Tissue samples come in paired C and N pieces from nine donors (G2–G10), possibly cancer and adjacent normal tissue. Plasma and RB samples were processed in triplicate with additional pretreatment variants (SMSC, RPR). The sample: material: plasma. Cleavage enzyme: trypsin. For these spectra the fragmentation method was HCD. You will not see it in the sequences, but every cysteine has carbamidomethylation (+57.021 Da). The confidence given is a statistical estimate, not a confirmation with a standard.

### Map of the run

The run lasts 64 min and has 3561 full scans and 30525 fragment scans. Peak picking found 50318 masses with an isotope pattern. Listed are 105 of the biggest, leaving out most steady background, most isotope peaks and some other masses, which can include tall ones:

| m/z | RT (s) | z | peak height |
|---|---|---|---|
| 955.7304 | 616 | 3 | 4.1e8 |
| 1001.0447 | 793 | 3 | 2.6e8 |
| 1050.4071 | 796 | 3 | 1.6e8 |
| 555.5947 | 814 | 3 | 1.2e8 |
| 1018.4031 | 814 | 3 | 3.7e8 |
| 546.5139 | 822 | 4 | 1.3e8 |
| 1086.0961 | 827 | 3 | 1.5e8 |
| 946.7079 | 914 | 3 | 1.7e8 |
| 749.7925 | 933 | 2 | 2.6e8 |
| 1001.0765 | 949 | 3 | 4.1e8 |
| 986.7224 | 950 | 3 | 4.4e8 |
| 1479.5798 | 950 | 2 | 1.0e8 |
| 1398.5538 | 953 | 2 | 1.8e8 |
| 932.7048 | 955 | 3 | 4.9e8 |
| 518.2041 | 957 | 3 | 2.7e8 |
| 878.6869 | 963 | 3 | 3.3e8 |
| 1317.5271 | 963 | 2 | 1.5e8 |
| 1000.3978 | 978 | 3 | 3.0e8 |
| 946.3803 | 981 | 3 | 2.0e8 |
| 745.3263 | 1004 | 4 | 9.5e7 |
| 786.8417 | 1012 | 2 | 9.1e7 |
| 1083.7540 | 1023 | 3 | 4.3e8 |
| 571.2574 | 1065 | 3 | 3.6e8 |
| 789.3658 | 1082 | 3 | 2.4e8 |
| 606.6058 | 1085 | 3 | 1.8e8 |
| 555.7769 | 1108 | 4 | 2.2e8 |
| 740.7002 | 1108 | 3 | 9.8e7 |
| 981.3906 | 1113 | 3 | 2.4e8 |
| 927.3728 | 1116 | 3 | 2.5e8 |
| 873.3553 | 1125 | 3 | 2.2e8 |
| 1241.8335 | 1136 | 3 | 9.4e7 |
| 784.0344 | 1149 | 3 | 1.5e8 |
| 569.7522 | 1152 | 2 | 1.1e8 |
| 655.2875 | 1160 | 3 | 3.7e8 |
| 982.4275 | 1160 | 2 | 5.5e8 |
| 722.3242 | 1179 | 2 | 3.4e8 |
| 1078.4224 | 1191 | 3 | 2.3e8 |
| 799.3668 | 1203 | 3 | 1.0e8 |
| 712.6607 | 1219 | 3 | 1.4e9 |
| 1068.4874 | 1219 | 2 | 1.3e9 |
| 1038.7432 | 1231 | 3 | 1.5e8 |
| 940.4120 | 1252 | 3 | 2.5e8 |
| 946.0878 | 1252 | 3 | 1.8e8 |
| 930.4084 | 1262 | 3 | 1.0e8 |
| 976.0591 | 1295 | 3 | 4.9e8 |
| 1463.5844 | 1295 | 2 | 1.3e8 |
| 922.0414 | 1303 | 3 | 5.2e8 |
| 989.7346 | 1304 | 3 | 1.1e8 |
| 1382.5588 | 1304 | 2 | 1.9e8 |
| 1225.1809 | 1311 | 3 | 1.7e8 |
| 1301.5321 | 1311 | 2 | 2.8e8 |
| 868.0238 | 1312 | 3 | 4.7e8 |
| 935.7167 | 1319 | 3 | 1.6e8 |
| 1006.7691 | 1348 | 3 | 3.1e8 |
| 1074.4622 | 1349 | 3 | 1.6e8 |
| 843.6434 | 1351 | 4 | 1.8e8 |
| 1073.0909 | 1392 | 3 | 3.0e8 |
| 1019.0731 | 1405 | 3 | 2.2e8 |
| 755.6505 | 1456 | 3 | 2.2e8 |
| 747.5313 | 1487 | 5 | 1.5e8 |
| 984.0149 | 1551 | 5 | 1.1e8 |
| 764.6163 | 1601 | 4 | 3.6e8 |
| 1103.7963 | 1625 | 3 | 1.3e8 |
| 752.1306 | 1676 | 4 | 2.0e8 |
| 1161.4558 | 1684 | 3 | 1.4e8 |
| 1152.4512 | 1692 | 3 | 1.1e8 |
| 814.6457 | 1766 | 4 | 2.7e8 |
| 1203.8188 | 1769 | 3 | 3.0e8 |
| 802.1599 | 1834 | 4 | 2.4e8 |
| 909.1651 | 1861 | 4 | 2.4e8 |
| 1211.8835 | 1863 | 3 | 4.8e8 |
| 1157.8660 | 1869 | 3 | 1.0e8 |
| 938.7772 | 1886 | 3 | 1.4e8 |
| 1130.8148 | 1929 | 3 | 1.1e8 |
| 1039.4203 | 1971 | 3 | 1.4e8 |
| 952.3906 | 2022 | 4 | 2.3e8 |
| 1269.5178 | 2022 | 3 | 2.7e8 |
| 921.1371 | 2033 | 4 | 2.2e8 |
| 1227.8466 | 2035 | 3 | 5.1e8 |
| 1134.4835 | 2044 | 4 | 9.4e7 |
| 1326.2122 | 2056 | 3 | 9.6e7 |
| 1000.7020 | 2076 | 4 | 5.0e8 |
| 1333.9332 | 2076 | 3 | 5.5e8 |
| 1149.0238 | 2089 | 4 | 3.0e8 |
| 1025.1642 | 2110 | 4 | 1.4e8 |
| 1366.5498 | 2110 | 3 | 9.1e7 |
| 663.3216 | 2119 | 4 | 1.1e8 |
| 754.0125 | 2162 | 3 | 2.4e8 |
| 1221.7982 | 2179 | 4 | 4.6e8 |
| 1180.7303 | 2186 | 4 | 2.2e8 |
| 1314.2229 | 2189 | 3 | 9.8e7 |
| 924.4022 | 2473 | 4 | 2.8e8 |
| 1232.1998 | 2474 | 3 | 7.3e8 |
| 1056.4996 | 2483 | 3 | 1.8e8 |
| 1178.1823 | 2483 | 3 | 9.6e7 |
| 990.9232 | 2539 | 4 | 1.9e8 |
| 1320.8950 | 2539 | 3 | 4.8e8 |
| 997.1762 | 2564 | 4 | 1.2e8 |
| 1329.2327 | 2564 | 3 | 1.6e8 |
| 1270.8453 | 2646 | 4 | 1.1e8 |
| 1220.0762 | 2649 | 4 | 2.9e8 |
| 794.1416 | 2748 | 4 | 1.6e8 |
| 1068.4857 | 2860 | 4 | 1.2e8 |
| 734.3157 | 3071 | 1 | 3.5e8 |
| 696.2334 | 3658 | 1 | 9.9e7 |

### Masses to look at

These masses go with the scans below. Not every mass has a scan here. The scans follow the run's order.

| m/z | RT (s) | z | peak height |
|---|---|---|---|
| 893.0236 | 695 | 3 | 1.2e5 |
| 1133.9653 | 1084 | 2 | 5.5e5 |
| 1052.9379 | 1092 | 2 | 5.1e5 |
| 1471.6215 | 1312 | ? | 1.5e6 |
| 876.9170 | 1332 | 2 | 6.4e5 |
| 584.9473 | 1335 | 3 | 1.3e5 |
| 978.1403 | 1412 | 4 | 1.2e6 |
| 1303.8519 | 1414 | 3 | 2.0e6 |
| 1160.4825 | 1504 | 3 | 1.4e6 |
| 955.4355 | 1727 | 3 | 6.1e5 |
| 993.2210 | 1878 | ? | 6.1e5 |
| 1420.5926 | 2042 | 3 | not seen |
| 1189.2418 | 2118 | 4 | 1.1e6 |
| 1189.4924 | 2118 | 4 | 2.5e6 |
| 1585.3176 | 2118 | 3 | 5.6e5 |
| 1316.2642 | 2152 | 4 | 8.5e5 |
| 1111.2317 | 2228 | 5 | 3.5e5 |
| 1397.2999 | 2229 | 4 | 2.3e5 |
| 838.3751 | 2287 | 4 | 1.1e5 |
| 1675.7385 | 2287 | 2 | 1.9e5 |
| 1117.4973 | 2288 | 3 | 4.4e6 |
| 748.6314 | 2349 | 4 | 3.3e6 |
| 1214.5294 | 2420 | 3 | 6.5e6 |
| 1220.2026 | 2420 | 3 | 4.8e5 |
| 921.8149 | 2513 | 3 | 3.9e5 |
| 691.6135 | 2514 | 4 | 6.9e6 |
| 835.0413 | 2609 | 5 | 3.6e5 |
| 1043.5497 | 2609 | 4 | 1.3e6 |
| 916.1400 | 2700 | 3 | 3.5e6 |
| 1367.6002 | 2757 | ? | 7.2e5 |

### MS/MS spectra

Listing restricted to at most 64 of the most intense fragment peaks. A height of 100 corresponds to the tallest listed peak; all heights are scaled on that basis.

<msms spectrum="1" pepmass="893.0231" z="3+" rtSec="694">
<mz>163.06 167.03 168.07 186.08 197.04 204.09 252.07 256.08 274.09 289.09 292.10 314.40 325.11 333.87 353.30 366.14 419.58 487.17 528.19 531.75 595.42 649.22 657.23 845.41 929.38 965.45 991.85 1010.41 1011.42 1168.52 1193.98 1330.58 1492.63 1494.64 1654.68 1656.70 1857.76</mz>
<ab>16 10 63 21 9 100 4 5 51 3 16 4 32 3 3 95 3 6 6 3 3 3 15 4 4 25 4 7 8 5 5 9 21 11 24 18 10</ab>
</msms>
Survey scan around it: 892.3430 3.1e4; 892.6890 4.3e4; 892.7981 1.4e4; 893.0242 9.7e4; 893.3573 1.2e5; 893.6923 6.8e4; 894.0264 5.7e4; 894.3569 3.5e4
Peptide matches: no confident match

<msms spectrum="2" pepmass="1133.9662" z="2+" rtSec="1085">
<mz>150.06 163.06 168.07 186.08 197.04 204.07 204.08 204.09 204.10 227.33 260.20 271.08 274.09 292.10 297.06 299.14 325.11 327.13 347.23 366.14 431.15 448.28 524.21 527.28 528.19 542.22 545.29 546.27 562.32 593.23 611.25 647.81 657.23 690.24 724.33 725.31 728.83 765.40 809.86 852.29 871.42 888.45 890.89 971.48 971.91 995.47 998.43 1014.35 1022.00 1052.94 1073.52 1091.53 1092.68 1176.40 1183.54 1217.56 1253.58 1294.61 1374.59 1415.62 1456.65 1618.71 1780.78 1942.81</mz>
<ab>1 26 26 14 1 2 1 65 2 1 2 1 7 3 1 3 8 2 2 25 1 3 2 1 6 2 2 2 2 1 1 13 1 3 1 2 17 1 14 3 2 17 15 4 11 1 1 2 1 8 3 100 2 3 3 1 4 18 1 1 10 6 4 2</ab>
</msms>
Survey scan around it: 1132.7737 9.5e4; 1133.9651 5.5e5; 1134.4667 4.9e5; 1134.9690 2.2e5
Peptide matches: no reliable match

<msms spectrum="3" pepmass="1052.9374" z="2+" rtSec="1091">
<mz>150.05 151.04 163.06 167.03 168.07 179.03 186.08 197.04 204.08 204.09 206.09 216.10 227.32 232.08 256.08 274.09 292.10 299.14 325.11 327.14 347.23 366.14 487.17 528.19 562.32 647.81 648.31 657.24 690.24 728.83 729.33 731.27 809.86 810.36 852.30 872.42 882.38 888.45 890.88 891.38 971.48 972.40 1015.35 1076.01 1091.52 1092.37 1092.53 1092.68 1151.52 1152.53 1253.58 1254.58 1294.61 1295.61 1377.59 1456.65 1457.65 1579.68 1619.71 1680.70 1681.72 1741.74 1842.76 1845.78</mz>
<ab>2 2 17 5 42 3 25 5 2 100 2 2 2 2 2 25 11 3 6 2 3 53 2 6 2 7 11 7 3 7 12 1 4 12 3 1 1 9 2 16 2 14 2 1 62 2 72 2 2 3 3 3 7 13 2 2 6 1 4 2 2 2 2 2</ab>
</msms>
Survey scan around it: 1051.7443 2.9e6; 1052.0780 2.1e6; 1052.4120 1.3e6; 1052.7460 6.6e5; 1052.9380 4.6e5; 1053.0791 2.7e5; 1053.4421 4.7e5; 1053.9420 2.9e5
Peptide matches: unassigned

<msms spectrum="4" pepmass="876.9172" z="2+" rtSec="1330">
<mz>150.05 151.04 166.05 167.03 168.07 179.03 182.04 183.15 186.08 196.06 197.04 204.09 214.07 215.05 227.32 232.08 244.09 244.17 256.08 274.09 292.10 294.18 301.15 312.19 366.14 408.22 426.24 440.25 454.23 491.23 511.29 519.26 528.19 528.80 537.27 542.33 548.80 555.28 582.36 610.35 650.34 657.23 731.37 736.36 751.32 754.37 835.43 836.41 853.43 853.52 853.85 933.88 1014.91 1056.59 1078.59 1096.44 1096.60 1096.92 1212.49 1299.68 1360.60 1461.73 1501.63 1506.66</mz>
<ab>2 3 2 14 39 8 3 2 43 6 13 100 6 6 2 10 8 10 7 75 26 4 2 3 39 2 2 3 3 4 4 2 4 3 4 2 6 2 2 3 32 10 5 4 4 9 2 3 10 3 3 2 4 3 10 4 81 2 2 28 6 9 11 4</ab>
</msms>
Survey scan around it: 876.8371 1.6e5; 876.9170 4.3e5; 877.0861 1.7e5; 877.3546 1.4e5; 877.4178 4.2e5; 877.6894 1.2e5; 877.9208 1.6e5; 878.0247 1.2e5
Peptide matches:
#1 ENPLT(O-HexNAc1Hex1NeuAc1)QAVPK - 0.90
What each peak is: 204.09 (HexNAc), 1096.60 (Y0), 274.09 (NeuAc-H2O), 186.08 (HexNAc-H2O), 168.07 (HexNAc-2H2O), 366.14 (HexHexNAc), 650.34 (Y1 2+), 1299.68 (Y1), 292.10 (NeuAc), 244.17 (y2), 657.23 (HexHexNAcNeuAc), 853.43 (b8), 754.37 (b7), 244.09 (b2), 548.80 (Y0 2+), 294.18 (int PLT-H2O), 511.29 (int PLTQA), 537.27 (b5-H2O), 736.36 (b7-H2O), 440.25 (int PLTQ), 853.52 (y8), 610.35 (int PLTQAV), 836.41 (b8-NH3), 454.23 (b4), 312.19 (int PLT), 555.28 (b5), 835.43 (b8-H2O), 426.24 (a4), 542.33 (y5), 301.15 (int TQA)

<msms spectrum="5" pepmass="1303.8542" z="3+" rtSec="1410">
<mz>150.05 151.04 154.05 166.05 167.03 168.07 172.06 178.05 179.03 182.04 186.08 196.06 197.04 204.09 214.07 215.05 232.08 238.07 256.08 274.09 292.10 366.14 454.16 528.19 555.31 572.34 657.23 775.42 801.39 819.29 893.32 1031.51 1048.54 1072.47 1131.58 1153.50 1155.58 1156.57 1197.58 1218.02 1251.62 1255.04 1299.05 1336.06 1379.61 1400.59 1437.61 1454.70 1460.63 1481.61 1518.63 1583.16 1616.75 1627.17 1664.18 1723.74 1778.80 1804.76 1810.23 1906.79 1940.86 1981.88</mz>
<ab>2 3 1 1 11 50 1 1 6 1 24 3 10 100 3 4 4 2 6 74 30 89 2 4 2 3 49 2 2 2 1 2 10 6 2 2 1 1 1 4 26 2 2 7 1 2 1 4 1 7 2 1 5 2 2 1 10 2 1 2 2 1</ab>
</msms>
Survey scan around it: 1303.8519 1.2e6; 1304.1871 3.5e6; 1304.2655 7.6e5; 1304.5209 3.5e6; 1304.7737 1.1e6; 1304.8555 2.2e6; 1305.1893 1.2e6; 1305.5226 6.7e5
Peptide matches:
#1 AFGSNPN(HexNAc5Hex6NeuAc3)LTK - 0.90
What each peak is: 204.09 (HexNAc), 366.14 (HexHexNAc), 274.09 (NeuAc-H2O), 168.07 (HexNAc-2H2O), 657.23 (HexHexNAcNeuAc), 292.10 (NeuAc), 1251.62 (Y1), 186.08 (HexNAc-H2O), 1778.80 (Y4), 1048.54 (Y0), 1616.75 (Y3), 528.19 (Hex2HexNAc), 1454.70 (Y2), 572.34 (y5), 555.31 (y5-NH3), 1940.86 (Y5), 801.39 (b8)

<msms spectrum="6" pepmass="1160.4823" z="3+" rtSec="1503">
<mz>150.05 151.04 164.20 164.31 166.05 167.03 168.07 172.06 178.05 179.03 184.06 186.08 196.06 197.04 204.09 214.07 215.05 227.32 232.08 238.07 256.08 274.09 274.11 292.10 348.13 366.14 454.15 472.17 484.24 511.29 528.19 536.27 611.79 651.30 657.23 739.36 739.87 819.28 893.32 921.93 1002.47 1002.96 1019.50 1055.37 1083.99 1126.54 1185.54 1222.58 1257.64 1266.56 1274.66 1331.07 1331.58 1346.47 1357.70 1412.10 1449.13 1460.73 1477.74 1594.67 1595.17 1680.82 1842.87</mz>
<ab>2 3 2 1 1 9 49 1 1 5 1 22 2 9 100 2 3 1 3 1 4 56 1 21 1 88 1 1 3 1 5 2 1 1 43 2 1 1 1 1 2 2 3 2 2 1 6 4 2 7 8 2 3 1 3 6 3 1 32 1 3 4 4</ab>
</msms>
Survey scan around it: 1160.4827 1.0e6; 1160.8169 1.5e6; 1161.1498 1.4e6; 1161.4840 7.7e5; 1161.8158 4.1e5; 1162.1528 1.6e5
Peptide matches:
#1 AAIPSALDTN(HexNAc4Hex5NeuAc2)SSK - 0.90
What each peak is: 204.09 (HexNAc), 366.14 (HexHexNAc), 274.09 (NeuAc-H2O), 168.07 (HexNAc-2H2O), 657.23 (HexHexNAcNeuAc), 1477.74 (Y1), 186.08 (HexNAc-H2O), 292.10 (NeuAc), 1274.66 (Y0), 528.19 (Hex2HexNAc), 1680.82 (Y2), 1842.87 (Y3), 1019.50 (y10), 484.24 (int PSALD), 1002.47 (y10-NH3), 1083.99 (Y5 2+), 1002.96 (Y4 2+), 536.27 (y5), 511.29 (b6), 921.93 (Y3 2+), 651.30 (y6)

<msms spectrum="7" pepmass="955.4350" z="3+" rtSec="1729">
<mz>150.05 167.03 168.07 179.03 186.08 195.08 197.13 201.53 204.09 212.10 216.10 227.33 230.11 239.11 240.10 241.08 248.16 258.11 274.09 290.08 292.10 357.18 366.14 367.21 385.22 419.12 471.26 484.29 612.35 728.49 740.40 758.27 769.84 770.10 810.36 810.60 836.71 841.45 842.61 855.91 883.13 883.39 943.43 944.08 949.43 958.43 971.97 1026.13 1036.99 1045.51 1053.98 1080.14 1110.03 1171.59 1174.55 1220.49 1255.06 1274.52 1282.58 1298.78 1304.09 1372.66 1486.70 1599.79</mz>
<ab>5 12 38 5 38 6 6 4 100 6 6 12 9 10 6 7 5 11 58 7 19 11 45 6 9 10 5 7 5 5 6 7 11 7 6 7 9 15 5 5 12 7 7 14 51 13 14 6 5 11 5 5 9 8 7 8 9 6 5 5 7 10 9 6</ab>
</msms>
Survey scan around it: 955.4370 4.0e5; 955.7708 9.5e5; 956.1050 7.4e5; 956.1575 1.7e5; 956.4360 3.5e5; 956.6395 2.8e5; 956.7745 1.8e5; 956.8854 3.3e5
Peptide matches:
#1 QEVCEEFSQQLNSNGCITQQVHTK - 0.99
What each peak is: 949.43 (parent-H2O 3+), 841.45 (y7), 971.97 (y17 2+), 1045.51 (y18 2+), 258.11 (b2), 357.18 (b3), 419.12 (int CEE), 1372.66 (y12), 385.22 (y3), 230.11 (a2), 836.71 (y21 3+), 1110.03 (y19 2+), 1486.70 (y13), 1171.59 (y10), 1174.55 (y20 2+), 1304.09 (y22 2+), 484.29 (y4), 758.27 (b6-NH3), 241.08 (b2-NH3), 1599.79 (y14), 740.40 (y6), 367.21 (y3-H2O), 240.10 (b2-H2O), 248.16 (y2), 1036.99 (y18-NH3 2+), 855.91 (y15-NH3 2+), 471.26 (int ITQQ), 612.35 (y5)

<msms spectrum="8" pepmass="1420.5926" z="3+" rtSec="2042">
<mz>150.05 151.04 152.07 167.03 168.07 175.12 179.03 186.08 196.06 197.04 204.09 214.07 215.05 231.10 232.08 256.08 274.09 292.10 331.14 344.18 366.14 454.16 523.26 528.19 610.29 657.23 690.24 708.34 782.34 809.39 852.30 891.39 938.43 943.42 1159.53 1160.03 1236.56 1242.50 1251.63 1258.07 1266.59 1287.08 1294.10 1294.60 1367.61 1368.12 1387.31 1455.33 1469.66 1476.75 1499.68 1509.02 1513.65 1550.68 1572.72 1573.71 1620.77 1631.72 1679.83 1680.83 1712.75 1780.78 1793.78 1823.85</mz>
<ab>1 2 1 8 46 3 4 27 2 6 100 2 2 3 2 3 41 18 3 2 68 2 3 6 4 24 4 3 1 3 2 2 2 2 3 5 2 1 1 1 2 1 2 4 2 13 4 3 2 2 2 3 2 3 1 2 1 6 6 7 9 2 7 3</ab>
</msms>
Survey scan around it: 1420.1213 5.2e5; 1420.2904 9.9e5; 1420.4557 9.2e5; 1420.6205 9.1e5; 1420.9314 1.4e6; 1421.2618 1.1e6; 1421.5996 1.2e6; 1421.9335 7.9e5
Peptide matches:
#1 TELFSSSCPGGIMLNETGQGYQR carrying about 1728 Da of N-glycan of unsettled composition - 0.90
What each peak is: 204.09 (HexNAc), 366.14 (HexHexNAc), 168.07 (HexNAc-2H2O), 186.08 (HexNAc-H2O), 1368.12 (Y1 2+), 1712.75 (Y5 2+), 1631.72 (Y4 2+), 528.19 (Hex2HexNAc), 523.26 (y4), 1550.68 (Y3 2+), 809.39 (y7), 231.10 (b2), 708.34 (y6), 175.12 (y1), 1469.66 (Y2 2+), 938.43 (y8), 344.18 (b3), 1266.59 (Y0 2+), 1236.56 (b12), 1620.77 (y15)

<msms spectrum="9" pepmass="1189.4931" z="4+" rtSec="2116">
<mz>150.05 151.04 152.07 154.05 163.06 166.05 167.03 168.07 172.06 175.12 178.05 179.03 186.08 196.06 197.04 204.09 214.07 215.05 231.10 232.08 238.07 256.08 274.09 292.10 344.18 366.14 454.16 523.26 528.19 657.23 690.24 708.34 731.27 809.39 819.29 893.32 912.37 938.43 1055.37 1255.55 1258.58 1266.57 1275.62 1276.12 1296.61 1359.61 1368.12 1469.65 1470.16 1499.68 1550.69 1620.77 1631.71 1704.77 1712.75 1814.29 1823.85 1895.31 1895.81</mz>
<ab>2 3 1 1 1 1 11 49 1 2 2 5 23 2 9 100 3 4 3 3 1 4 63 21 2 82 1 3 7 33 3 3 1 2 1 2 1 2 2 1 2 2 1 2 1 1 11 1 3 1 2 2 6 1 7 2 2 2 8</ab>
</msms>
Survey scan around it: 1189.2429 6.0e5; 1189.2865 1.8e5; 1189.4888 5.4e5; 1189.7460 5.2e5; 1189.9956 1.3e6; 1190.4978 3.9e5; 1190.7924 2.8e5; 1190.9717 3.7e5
Peptide matches:
#1 TELFSSSCPGGIMLNETGQGYQR carrying about 2223 Da of N-glycan of unsettled composition - 0.90
What each peak is: 204.09 (HexNAc), 366.14 (HexHexNAc), 168.07 (HexNAc-2H2O), 186.08 (HexNAc-H2O), 1368.12 (Y1 2+), 528.19 (Hex2HexNAc), 1712.75 (Y5 2+), 1631.71 (Y4 2+), 523.26 (y4), 708.34 (y6), 1470.16 (Y2 2+ 13C), 231.10 (b2), 809.39 (y7), 1550.69 (Y3 2+), 1266.57 (Y0 2+), 1620.77 (y15), 175.12 (y1), 344.18 (b3), 938.43 (y8), 912.37 (b8), 1469.65 (Y2 2+), 1296.61 (y11)

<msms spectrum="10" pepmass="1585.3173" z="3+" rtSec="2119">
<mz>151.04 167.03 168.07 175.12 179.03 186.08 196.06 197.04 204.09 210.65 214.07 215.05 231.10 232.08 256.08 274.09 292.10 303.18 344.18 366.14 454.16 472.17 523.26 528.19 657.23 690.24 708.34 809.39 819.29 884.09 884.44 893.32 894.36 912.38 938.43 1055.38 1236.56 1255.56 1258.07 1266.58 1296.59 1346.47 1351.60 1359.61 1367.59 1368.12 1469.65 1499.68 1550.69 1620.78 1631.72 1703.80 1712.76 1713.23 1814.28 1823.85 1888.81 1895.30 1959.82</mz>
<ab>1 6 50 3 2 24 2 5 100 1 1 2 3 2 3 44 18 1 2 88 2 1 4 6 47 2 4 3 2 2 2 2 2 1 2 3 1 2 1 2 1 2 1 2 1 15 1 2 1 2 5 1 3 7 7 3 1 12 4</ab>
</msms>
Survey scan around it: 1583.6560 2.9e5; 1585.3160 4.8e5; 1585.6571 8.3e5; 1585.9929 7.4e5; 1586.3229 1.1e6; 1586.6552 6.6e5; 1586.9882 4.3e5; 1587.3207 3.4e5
Peptide matches:
#1 TELFSSSCPGGIMLNETGQGYQR with an N-glycan of about 2222 Da, composition not settled - 0.90
What each peak is: 204.09 (HexNAc), 366.14 (HexHexNAc), 168.07 (HexNAc-2H2O), 657.23 (HexHexNAcNeuAc), 274.09 (NeuAc-H2O), 186.08 (HexNAc-H2O), 292.10 (NeuAc), 1368.12 (Y1 2+), 528.19 (Hex2HexNAc), 1631.72 (Y4 2+), 708.34 (y6), 523.26 (y4), 809.39 (y7), 231.10 (b2), 175.12 (y1), 1620.78 (y15), 1266.58 (Y0 2+), 344.18 (b3), 938.43 (y8), 894.36 (b8-H2O), 1469.65 (Y2 2+), 912.38 (b8), 1550.69 (Y3 2+), 1236.56 (b12), 303.18 (y2), 1296.59 (y11), 1367.59 (b13)

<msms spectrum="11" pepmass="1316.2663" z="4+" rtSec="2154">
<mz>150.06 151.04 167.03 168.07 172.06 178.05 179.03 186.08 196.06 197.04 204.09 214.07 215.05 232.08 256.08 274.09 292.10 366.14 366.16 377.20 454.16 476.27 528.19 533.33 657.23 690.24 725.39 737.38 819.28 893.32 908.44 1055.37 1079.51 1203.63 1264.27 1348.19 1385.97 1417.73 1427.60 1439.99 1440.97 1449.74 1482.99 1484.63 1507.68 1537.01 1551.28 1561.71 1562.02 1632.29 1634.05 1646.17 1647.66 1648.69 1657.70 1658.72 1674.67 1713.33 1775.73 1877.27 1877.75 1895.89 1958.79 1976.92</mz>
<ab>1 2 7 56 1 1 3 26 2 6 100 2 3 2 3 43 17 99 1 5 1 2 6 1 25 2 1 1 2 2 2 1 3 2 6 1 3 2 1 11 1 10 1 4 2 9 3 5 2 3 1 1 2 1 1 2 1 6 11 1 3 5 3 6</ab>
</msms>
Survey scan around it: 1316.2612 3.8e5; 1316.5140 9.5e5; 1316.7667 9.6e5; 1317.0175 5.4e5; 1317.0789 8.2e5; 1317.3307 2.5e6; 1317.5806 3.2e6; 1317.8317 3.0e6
Peptide matches: none found

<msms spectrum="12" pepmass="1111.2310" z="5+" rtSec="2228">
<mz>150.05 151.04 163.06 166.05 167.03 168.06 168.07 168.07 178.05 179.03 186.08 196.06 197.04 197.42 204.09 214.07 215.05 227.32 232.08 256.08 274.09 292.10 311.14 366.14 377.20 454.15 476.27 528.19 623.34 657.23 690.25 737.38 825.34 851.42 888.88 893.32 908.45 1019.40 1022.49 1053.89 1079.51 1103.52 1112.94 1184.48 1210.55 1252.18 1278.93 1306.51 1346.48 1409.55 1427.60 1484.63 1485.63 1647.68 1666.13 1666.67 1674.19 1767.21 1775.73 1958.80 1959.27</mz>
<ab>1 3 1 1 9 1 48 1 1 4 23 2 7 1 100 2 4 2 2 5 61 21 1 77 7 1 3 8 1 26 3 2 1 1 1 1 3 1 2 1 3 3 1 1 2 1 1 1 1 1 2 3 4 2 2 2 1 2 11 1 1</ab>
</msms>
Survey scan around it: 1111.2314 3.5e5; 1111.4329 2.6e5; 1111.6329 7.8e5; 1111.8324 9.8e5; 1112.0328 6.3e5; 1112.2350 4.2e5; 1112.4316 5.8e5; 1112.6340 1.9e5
Peptide matches: unknown

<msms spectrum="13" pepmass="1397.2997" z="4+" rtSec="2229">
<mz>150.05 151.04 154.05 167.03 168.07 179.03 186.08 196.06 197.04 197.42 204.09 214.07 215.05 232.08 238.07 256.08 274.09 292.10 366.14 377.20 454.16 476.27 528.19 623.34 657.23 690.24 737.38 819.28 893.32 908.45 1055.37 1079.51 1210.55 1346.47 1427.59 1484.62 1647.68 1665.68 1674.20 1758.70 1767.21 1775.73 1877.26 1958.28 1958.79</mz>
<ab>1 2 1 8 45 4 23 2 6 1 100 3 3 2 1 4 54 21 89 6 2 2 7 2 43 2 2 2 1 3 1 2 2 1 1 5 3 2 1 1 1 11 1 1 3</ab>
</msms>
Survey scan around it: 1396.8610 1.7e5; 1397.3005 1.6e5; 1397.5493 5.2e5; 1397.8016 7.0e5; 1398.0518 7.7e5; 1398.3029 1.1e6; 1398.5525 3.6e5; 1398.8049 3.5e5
Peptide matches:
#1 YFYN(HexNAc4Hex7NeuAc1)GTSMACETFQYGGCMGNGNNFVTEK with an M+1 precursor - 0.90
What each peak is: 204.09 (HexNAc), 366.14 (HexHexNAc), 274.09 (NeuAc-H2O), 168.07 (HexNAc-2H2O), 657.23 (HexHexNAcNeuAc), 186.08 (HexNAc-H2O), 292.10 (NeuAc), 1775.73 (y16), 528.19 (Hex2HexNAc), 377.20 (y3), 1484.62 (y14), 1958.79 (Y3 2+ 13C), 908.45 (y8), 1647.68 (y15), 476.27 (y4), 1079.51 (y10), 1210.55 (y11), 737.38 (y6), 623.34 (y5), 1427.59 (y13), 1877.26 (Y2 2+), 1958.28 (Y3 2+)

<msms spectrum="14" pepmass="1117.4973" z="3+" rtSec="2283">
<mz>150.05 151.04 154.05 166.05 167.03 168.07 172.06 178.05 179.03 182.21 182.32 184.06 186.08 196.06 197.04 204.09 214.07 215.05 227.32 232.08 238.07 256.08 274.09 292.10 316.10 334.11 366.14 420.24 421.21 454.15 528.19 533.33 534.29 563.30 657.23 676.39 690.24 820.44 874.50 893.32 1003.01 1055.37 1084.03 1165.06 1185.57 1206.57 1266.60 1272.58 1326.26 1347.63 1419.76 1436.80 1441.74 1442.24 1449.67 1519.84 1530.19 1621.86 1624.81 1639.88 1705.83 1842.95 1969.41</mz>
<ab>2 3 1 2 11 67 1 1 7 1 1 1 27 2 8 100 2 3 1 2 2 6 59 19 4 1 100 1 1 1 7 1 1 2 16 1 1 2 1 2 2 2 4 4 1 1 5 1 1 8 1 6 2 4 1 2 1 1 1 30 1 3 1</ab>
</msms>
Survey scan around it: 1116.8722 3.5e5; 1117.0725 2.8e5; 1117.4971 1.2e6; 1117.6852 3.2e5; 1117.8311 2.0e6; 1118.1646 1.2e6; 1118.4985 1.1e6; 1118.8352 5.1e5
Peptide matches:
#1 IYSGILN(HexNAc4Hex5NeuAc1)LSDITK - 0.90
What each peak is: 366.14 (HexHexNAc), 204.09 (HexNAc), 168.07 (HexNAc-2H2O), 274.09 (NeuAc-H2O), 1639.88 (Y1), 186.08 (HexNAc-H2O), 292.10 (NeuAc), 657.23 (HexHexNAcNeuAc), 528.19 (Hex2HexNAc), 1436.80 (Y0), 1084.03 (Y4 2+), 1165.06 (Y5 2+), 1842.95 (Y2), 563.30 (y5), 820.44 (Y1 2+), 1003.01 (Y3 2+), 534.29 (b5), 874.50 (b8), 676.39 (y6), 421.21 (b4)

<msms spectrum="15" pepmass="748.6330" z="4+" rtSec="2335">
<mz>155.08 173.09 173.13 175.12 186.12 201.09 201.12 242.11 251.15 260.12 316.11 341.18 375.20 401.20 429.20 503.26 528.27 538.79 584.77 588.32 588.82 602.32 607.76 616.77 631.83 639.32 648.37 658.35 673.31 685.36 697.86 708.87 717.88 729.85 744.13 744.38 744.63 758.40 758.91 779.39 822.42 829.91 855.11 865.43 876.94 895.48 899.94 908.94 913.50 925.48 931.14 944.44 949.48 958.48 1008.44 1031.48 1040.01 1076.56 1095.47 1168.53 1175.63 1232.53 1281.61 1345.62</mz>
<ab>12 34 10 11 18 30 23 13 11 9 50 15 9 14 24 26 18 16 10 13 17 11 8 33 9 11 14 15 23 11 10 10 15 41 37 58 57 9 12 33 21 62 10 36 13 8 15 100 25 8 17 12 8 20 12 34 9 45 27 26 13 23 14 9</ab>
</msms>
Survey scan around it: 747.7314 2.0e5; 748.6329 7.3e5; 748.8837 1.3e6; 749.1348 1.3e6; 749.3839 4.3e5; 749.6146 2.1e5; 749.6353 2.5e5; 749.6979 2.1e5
Peptide matches:
#1 AEDLVGKSLYVSATVILHSGSDM(ox)VQAER - 0.99
What each peak is: 908.94 (y17 2+), 829.91 (y15 2+), 744.38 (parent-NH3 4+), 744.63 (parent-NH3 4+ 13C), 316.11 (b3), 1076.56 (b10), 729.85 (y13 2+), 744.13 (parent-H2O 4+), 865.43 (y16 2+), 173.09 (a2), 1031.48 (y10-CH4SO), 616.77 (y11 2+), 779.39 (y14 2+), 201.09 (b2), 1095.47 (y10), 1168.53 (y11-CH4SO), 503.26 (y4), 913.50 (b9), 429.20 (b4), 201.12 (int SL), 1232.53 (y11), 673.31 (y12 2+), 958.48 (y18 2+), 186.12 (int GK), 528.27 (b5), 931.14 (y26 3+), 588.82 (b11 2+ 13C), 538.79 (b10 2+), 899.94 (y17-H2O 2+), 658.35 (b13-H2O 2+), 717.88 (b14 2+), 1281.61 (y12-CH4SO), 401.20 (a4), 1175.63 (b11), 876.94 (y17-CH4SO 2+), 242.11 (int SAT-H2O), 588.32 (b11 2+), 944.44 (y9-CH4SO), 1008.44 (y9), 758.91 (b15-H2O 2+ 13C), 685.36 (y6-CH4SO), 175.12 (y1), 602.32 (y5), 639.32 (y18 3+), 251.15 (int LH), 855.11 (y24 3+), 173.13 (int SL-CO), 697.86 (y13-CH4SO 2+), 584.77 (y11-CH4SO 2+), 708.87 (b14-H2O 2+), 631.83 (b12 2+), 260.12 (int SAT), 375.20 (y3), 758.40 (b15-H2O 2+), 1040.01 (y19 2+), 1345.62 (y12), 949.48 (y18-H2O 2+), 607.76 (y11-H2O 2+), 895.48 (b9-H2O)

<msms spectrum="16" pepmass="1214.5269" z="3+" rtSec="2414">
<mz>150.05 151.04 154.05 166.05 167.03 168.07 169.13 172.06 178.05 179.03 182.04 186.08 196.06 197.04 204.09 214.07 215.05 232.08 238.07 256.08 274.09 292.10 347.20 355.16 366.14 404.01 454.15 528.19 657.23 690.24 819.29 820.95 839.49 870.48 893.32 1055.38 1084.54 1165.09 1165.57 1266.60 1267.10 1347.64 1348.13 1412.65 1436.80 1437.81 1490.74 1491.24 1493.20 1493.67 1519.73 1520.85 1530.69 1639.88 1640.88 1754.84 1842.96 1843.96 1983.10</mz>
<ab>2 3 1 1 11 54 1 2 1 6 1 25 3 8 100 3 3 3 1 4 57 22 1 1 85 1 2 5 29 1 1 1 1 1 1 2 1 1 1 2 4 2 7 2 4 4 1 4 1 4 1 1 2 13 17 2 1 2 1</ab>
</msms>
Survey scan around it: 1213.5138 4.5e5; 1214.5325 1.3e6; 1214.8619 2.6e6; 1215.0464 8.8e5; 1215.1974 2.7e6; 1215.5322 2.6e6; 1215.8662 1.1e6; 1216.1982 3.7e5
Peptide matches: unassigned

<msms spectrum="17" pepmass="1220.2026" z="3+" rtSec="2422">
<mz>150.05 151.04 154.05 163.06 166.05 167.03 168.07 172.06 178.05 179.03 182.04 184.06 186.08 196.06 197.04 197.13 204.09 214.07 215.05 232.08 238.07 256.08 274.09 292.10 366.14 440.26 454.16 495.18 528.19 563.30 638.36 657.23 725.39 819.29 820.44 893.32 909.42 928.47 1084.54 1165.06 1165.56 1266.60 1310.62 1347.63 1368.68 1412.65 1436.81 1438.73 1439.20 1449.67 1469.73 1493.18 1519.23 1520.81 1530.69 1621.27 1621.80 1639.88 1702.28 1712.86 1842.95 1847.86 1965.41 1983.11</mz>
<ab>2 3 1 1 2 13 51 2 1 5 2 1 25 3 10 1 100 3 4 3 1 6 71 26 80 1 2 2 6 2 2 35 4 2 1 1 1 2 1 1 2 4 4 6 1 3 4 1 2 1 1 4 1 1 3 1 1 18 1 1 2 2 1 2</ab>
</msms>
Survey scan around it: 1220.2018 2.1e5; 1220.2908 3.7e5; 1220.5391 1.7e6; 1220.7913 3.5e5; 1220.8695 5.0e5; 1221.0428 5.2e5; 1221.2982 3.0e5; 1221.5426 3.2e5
Peptide matches: unknown

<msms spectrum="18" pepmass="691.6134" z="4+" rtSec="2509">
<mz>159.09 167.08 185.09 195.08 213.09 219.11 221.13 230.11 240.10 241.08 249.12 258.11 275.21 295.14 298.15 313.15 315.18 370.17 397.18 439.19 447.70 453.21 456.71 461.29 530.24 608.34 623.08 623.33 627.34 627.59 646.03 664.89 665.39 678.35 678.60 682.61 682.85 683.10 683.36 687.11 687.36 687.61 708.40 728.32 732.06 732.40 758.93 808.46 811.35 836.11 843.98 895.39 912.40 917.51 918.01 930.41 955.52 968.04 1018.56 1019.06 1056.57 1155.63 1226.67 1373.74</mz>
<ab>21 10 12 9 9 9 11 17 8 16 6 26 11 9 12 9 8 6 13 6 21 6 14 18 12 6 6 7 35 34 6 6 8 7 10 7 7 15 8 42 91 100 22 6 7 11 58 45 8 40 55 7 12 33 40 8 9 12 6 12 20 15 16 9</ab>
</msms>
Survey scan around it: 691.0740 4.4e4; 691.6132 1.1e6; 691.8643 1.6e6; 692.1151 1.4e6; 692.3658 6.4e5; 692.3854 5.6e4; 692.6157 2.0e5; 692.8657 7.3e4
Peptide matches:
#1 QEPSQGTTTFAVTSILRVAAEDWKK - 0.99
What each peak is: 687.61 (parent-NH3 4+ 13C), 687.36 (parent-NH3 4+), 758.93 (y13 2+), 843.98 (y15 2+), 808.46 (y14 2+), 687.11 (parent-H2O 4+), 918.01 (y16 2+ 13C), 836.11 (y23 3+), 627.34 (y23 4+), 627.59 (y23 4+ 13C), 917.51 (y16 2+), 258.11 (b2), 708.40 (y12 2+), 159.09 (imm(W)), 461.29 (y3), 230.11 (a2), 241.08 (b2-NH3), 912.40 (b9-H2O), 968.04 (y17 2+), 185.09 (int PS), 1019.06 (y18 2+ 13C), 732.40 (y20 3+ 13C), 221.13 (int TF-CO), 275.21 (y2), 167.08 (int PS-H2O), 313.15 (int PSQ), 295.14 (int PSQ-H2O), 219.11 (int FA), 240.10 (b2-H2O), 930.41 (b9), 811.35 (b8-H2O), 315.18 (int WK), 665.39 (y11 2+ 13C), 732.06 (y20 3+), 249.12 (int TF), 608.34 (y10 2+), 1018.56 (y18 2+), 728.32 (b7), 664.89 (y11 2+), 370.17 (int PSQG)

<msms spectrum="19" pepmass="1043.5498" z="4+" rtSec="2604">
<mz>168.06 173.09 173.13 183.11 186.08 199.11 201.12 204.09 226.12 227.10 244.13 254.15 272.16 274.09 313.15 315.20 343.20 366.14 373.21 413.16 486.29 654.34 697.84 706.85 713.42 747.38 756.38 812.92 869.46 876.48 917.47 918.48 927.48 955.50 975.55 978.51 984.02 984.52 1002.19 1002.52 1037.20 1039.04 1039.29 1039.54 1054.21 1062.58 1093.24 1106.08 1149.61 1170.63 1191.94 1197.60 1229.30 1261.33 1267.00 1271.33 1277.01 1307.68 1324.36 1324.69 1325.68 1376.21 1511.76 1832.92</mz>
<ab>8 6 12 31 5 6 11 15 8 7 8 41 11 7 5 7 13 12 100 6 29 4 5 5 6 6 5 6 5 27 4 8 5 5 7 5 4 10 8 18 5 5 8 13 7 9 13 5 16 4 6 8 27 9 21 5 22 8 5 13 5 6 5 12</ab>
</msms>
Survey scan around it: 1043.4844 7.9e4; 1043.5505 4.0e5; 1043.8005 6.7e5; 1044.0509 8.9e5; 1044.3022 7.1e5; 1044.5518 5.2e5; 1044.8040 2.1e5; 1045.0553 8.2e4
Peptide matches:
#1 VTAAPQSVCALRAVDQSVLLMKPDAELSASSVYNLLPEK - 0.90
What each peak is: 373.21 (y3), 254.15 (b3-H2O), 183.11 (b2-H2O), 486.29 (y4), 876.48 (y7), 1229.30 (b35 3+), 1277.01 (y35 3+), 1267.00 (b36 3+), 1149.61 (y10), 1324.69 (y37 3+ 13C), 343.20 (b4), 1039.54 (parent-NH3 4+ 13C), 173.13 (a2), 1832.92 (y17), 272.16 (b3), 201.12 (b2), 984.52 (b28 3+), 1062.58 (y9), 1039.29 (parent-NH3 4+), 1307.68 (y12), 244.13 (int TAA), 226.12 (int PQ), 918.48 (b18-H2O 2+), 227.10 (int PE), 975.55 (y8), 315.20 (a4), 713.42 (y6), 199.11 (int PE-CO), 173.09 (int TA), 413.16 (int PDAE), 1376.21 (b26 2+), 1106.08 (b21 2+), 313.15 (int PQS), 955.50 (b27 3+), 1037.20 (b30 3+), 1039.04 (parent-H2O 4+), 1324.36 (y37 3+), 927.48 (b18 2+), 984.02 (b19 2+), 654.34 (y12 2+)

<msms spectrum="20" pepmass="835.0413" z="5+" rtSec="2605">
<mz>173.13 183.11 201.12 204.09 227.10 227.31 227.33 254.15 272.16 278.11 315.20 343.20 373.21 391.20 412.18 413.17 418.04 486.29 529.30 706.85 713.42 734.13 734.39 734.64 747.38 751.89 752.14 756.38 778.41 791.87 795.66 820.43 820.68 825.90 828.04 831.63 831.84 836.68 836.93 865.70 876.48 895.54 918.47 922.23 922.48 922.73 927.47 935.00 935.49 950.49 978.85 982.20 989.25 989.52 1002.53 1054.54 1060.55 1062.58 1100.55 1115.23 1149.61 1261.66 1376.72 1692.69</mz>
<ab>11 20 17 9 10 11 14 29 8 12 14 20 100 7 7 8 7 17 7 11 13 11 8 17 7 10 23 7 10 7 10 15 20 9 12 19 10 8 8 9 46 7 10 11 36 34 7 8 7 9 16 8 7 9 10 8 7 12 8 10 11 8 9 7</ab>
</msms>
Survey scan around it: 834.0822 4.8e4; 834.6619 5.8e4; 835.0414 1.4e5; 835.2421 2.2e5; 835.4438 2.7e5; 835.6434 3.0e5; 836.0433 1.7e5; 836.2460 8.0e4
Same neutral mass as scan 19, in a different charge state and at about the same time. The peaks in common include scan 19's b3, b4, y3, y4, y6, y7, y9 and y10.
Peptide matches:
#1 VTAAPQSVCALRAVDQSVLLMKPDAELSASSVYNLLPEK - 0.90
What each peak is: 373.21 (y3), 876.48 (y7), 254.15 (b3-H2O), 343.20 (b4), 183.11 (b2-H2O), 831.63 (parent-NH3 5+), 486.29 (y4), 201.12 (b2), 315.20 (a4), 713.42 (y6), 1062.58 (y9), 173.13 (a2), 1149.61 (y10), 918.47 (b18-H2O 2+), 831.84 (parent-NH3 5+ 13C), 413.17 (int PDAE), 272.16 (b3), 391.20 (int YNL)

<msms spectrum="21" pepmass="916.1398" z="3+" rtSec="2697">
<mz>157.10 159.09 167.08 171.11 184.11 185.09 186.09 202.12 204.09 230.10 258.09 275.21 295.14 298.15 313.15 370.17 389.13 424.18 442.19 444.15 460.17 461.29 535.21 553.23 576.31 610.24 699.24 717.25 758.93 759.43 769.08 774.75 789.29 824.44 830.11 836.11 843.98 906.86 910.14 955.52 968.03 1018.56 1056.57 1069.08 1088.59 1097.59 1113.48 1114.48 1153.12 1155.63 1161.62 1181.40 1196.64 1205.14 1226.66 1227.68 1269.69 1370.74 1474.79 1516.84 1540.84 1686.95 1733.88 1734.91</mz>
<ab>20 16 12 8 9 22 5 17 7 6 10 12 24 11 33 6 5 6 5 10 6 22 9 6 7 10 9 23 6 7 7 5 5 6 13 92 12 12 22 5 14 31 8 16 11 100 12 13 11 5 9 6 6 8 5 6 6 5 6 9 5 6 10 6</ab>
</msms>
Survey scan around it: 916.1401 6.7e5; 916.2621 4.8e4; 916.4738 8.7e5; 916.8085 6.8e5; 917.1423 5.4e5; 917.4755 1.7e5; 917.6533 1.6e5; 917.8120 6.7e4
Against scan 18, the neutral mass is about 17.03 Da lighter. The peaks in common include scan 18's y2, y3, y13 2+, y15 2+, y17 2+, y18 2+ and y23 3+.
Peptide matches:
#1 (pyro)-QEPSQGTTTFAVTSILRVAAEDWKK - 0.90
What each peak is: 1097.59 (y20 2+), 836.11 (y23 3+), 313.15 (int PSQ), 1018.56 (y18 2+), 295.14 (int PSQ-H2O), 461.29 (y3), 185.09 (int PS), 910.14 (parent-H2O 3+), 157.10 (int PS-CO), 159.09 (imm(W)), 1069.08 (y19 2+), 968.03 (y17 2+), 1114.48 (b11-H2O 13C), 1113.48 (b11-H2O), 167.08 (int PS-H2O), 843.98 (y15 2+), 275.21 (y2), 1088.59 (y20-H2O 2+), 1153.12 (y21-NH3 2+), 610.24 (b6), 1516.84 (y13), 1161.62 (y21 2+), 535.21 (b5-H2O), 1205.14 (y22 2+), 171.11 (int AV), 576.31 (y4), 759.43 (y13 2+ 13C), 370.17 (int PSQG), 1686.95 (y15), 1196.64 (y22-NH3 2+), 758.93 (y13 2+), 553.23 (b5), 442.19 (int EPSQ), 186.09 (int QG)

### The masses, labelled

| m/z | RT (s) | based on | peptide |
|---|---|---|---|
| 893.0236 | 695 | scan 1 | unknown |
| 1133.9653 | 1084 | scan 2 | unknown |
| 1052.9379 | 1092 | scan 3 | unknown |
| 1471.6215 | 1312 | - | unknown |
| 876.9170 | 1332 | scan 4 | ENPLT(O-HexNAc1Hex1NeuAc1)QAVPK |
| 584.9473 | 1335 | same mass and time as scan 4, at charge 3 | ENPLT(O-HexNAc1Hex1NeuAc1)QAVPK |
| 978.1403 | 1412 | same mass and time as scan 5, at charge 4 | AFGSNPN(HexNAc5Hex6NeuAc3)LTK |
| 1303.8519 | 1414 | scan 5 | AFGSNPN(HexNAc5Hex6NeuAc3)LTK |
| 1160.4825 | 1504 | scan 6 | AAIPSALDTN(HexNAc4Hex5NeuAc2)SSK |
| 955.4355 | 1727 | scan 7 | QEVCEEFSQQLNSNGCITQQVHTK |
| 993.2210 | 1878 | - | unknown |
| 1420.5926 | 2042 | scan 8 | TELFSSSCPGGIMLNETGQGYQR, glycosylated (about 1728 Da of glycan, composition uncertain) |
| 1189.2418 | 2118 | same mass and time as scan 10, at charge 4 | TELFSSSCPGGIMLNETGQGYQR plus an N-glycan near 2222 Da; its composition is open |
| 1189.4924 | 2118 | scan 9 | TELFSSSCPGGIMLNETGQGYQR with an N-glycan of about 2223 Da, composition not settled |
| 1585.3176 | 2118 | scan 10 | TELFSSSCPGGIMLNETGQGYQR carrying about 2222 Da of N-glycan of unsettled composition |
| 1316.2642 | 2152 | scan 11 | unknown |
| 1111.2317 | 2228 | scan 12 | unknown |
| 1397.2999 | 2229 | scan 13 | YFYN(HexNAc4Hex7NeuAc1)GTSMACETFQYGGCMGNGNNFVTEK with an M+1 precursor |
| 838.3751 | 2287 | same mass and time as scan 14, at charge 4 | IYSGILN(HexNAc4Hex5NeuAc1)LSDITK |
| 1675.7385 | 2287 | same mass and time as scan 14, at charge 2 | IYSGILN(HexNAc4Hex5NeuAc1)LSDITK |
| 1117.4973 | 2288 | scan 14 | IYSGILN(HexNAc4Hex5NeuAc1)LSDITK |
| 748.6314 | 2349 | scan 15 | AEDLVGKSLYVSATVILHSGSDM(ox)VQAER |
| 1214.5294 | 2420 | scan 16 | unknown |
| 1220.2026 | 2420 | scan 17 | unknown |
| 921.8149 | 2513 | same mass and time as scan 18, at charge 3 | QEPSQGTTTFAVTSILRVAAEDWKK |
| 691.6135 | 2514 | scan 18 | QEPSQGTTTFAVTSILRVAAEDWKK |
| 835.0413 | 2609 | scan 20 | VTAAPQSVCALRAVDQSVLLMKPDAELSASSVYNLLPEK |
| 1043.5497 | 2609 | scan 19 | VTAAPQSVCALRAVDQSVLLMKPDAELSASSVYNLLPEK |
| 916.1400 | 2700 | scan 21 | (pyro)-QEPSQGTTTFAVTSILRVAAEDWKK |
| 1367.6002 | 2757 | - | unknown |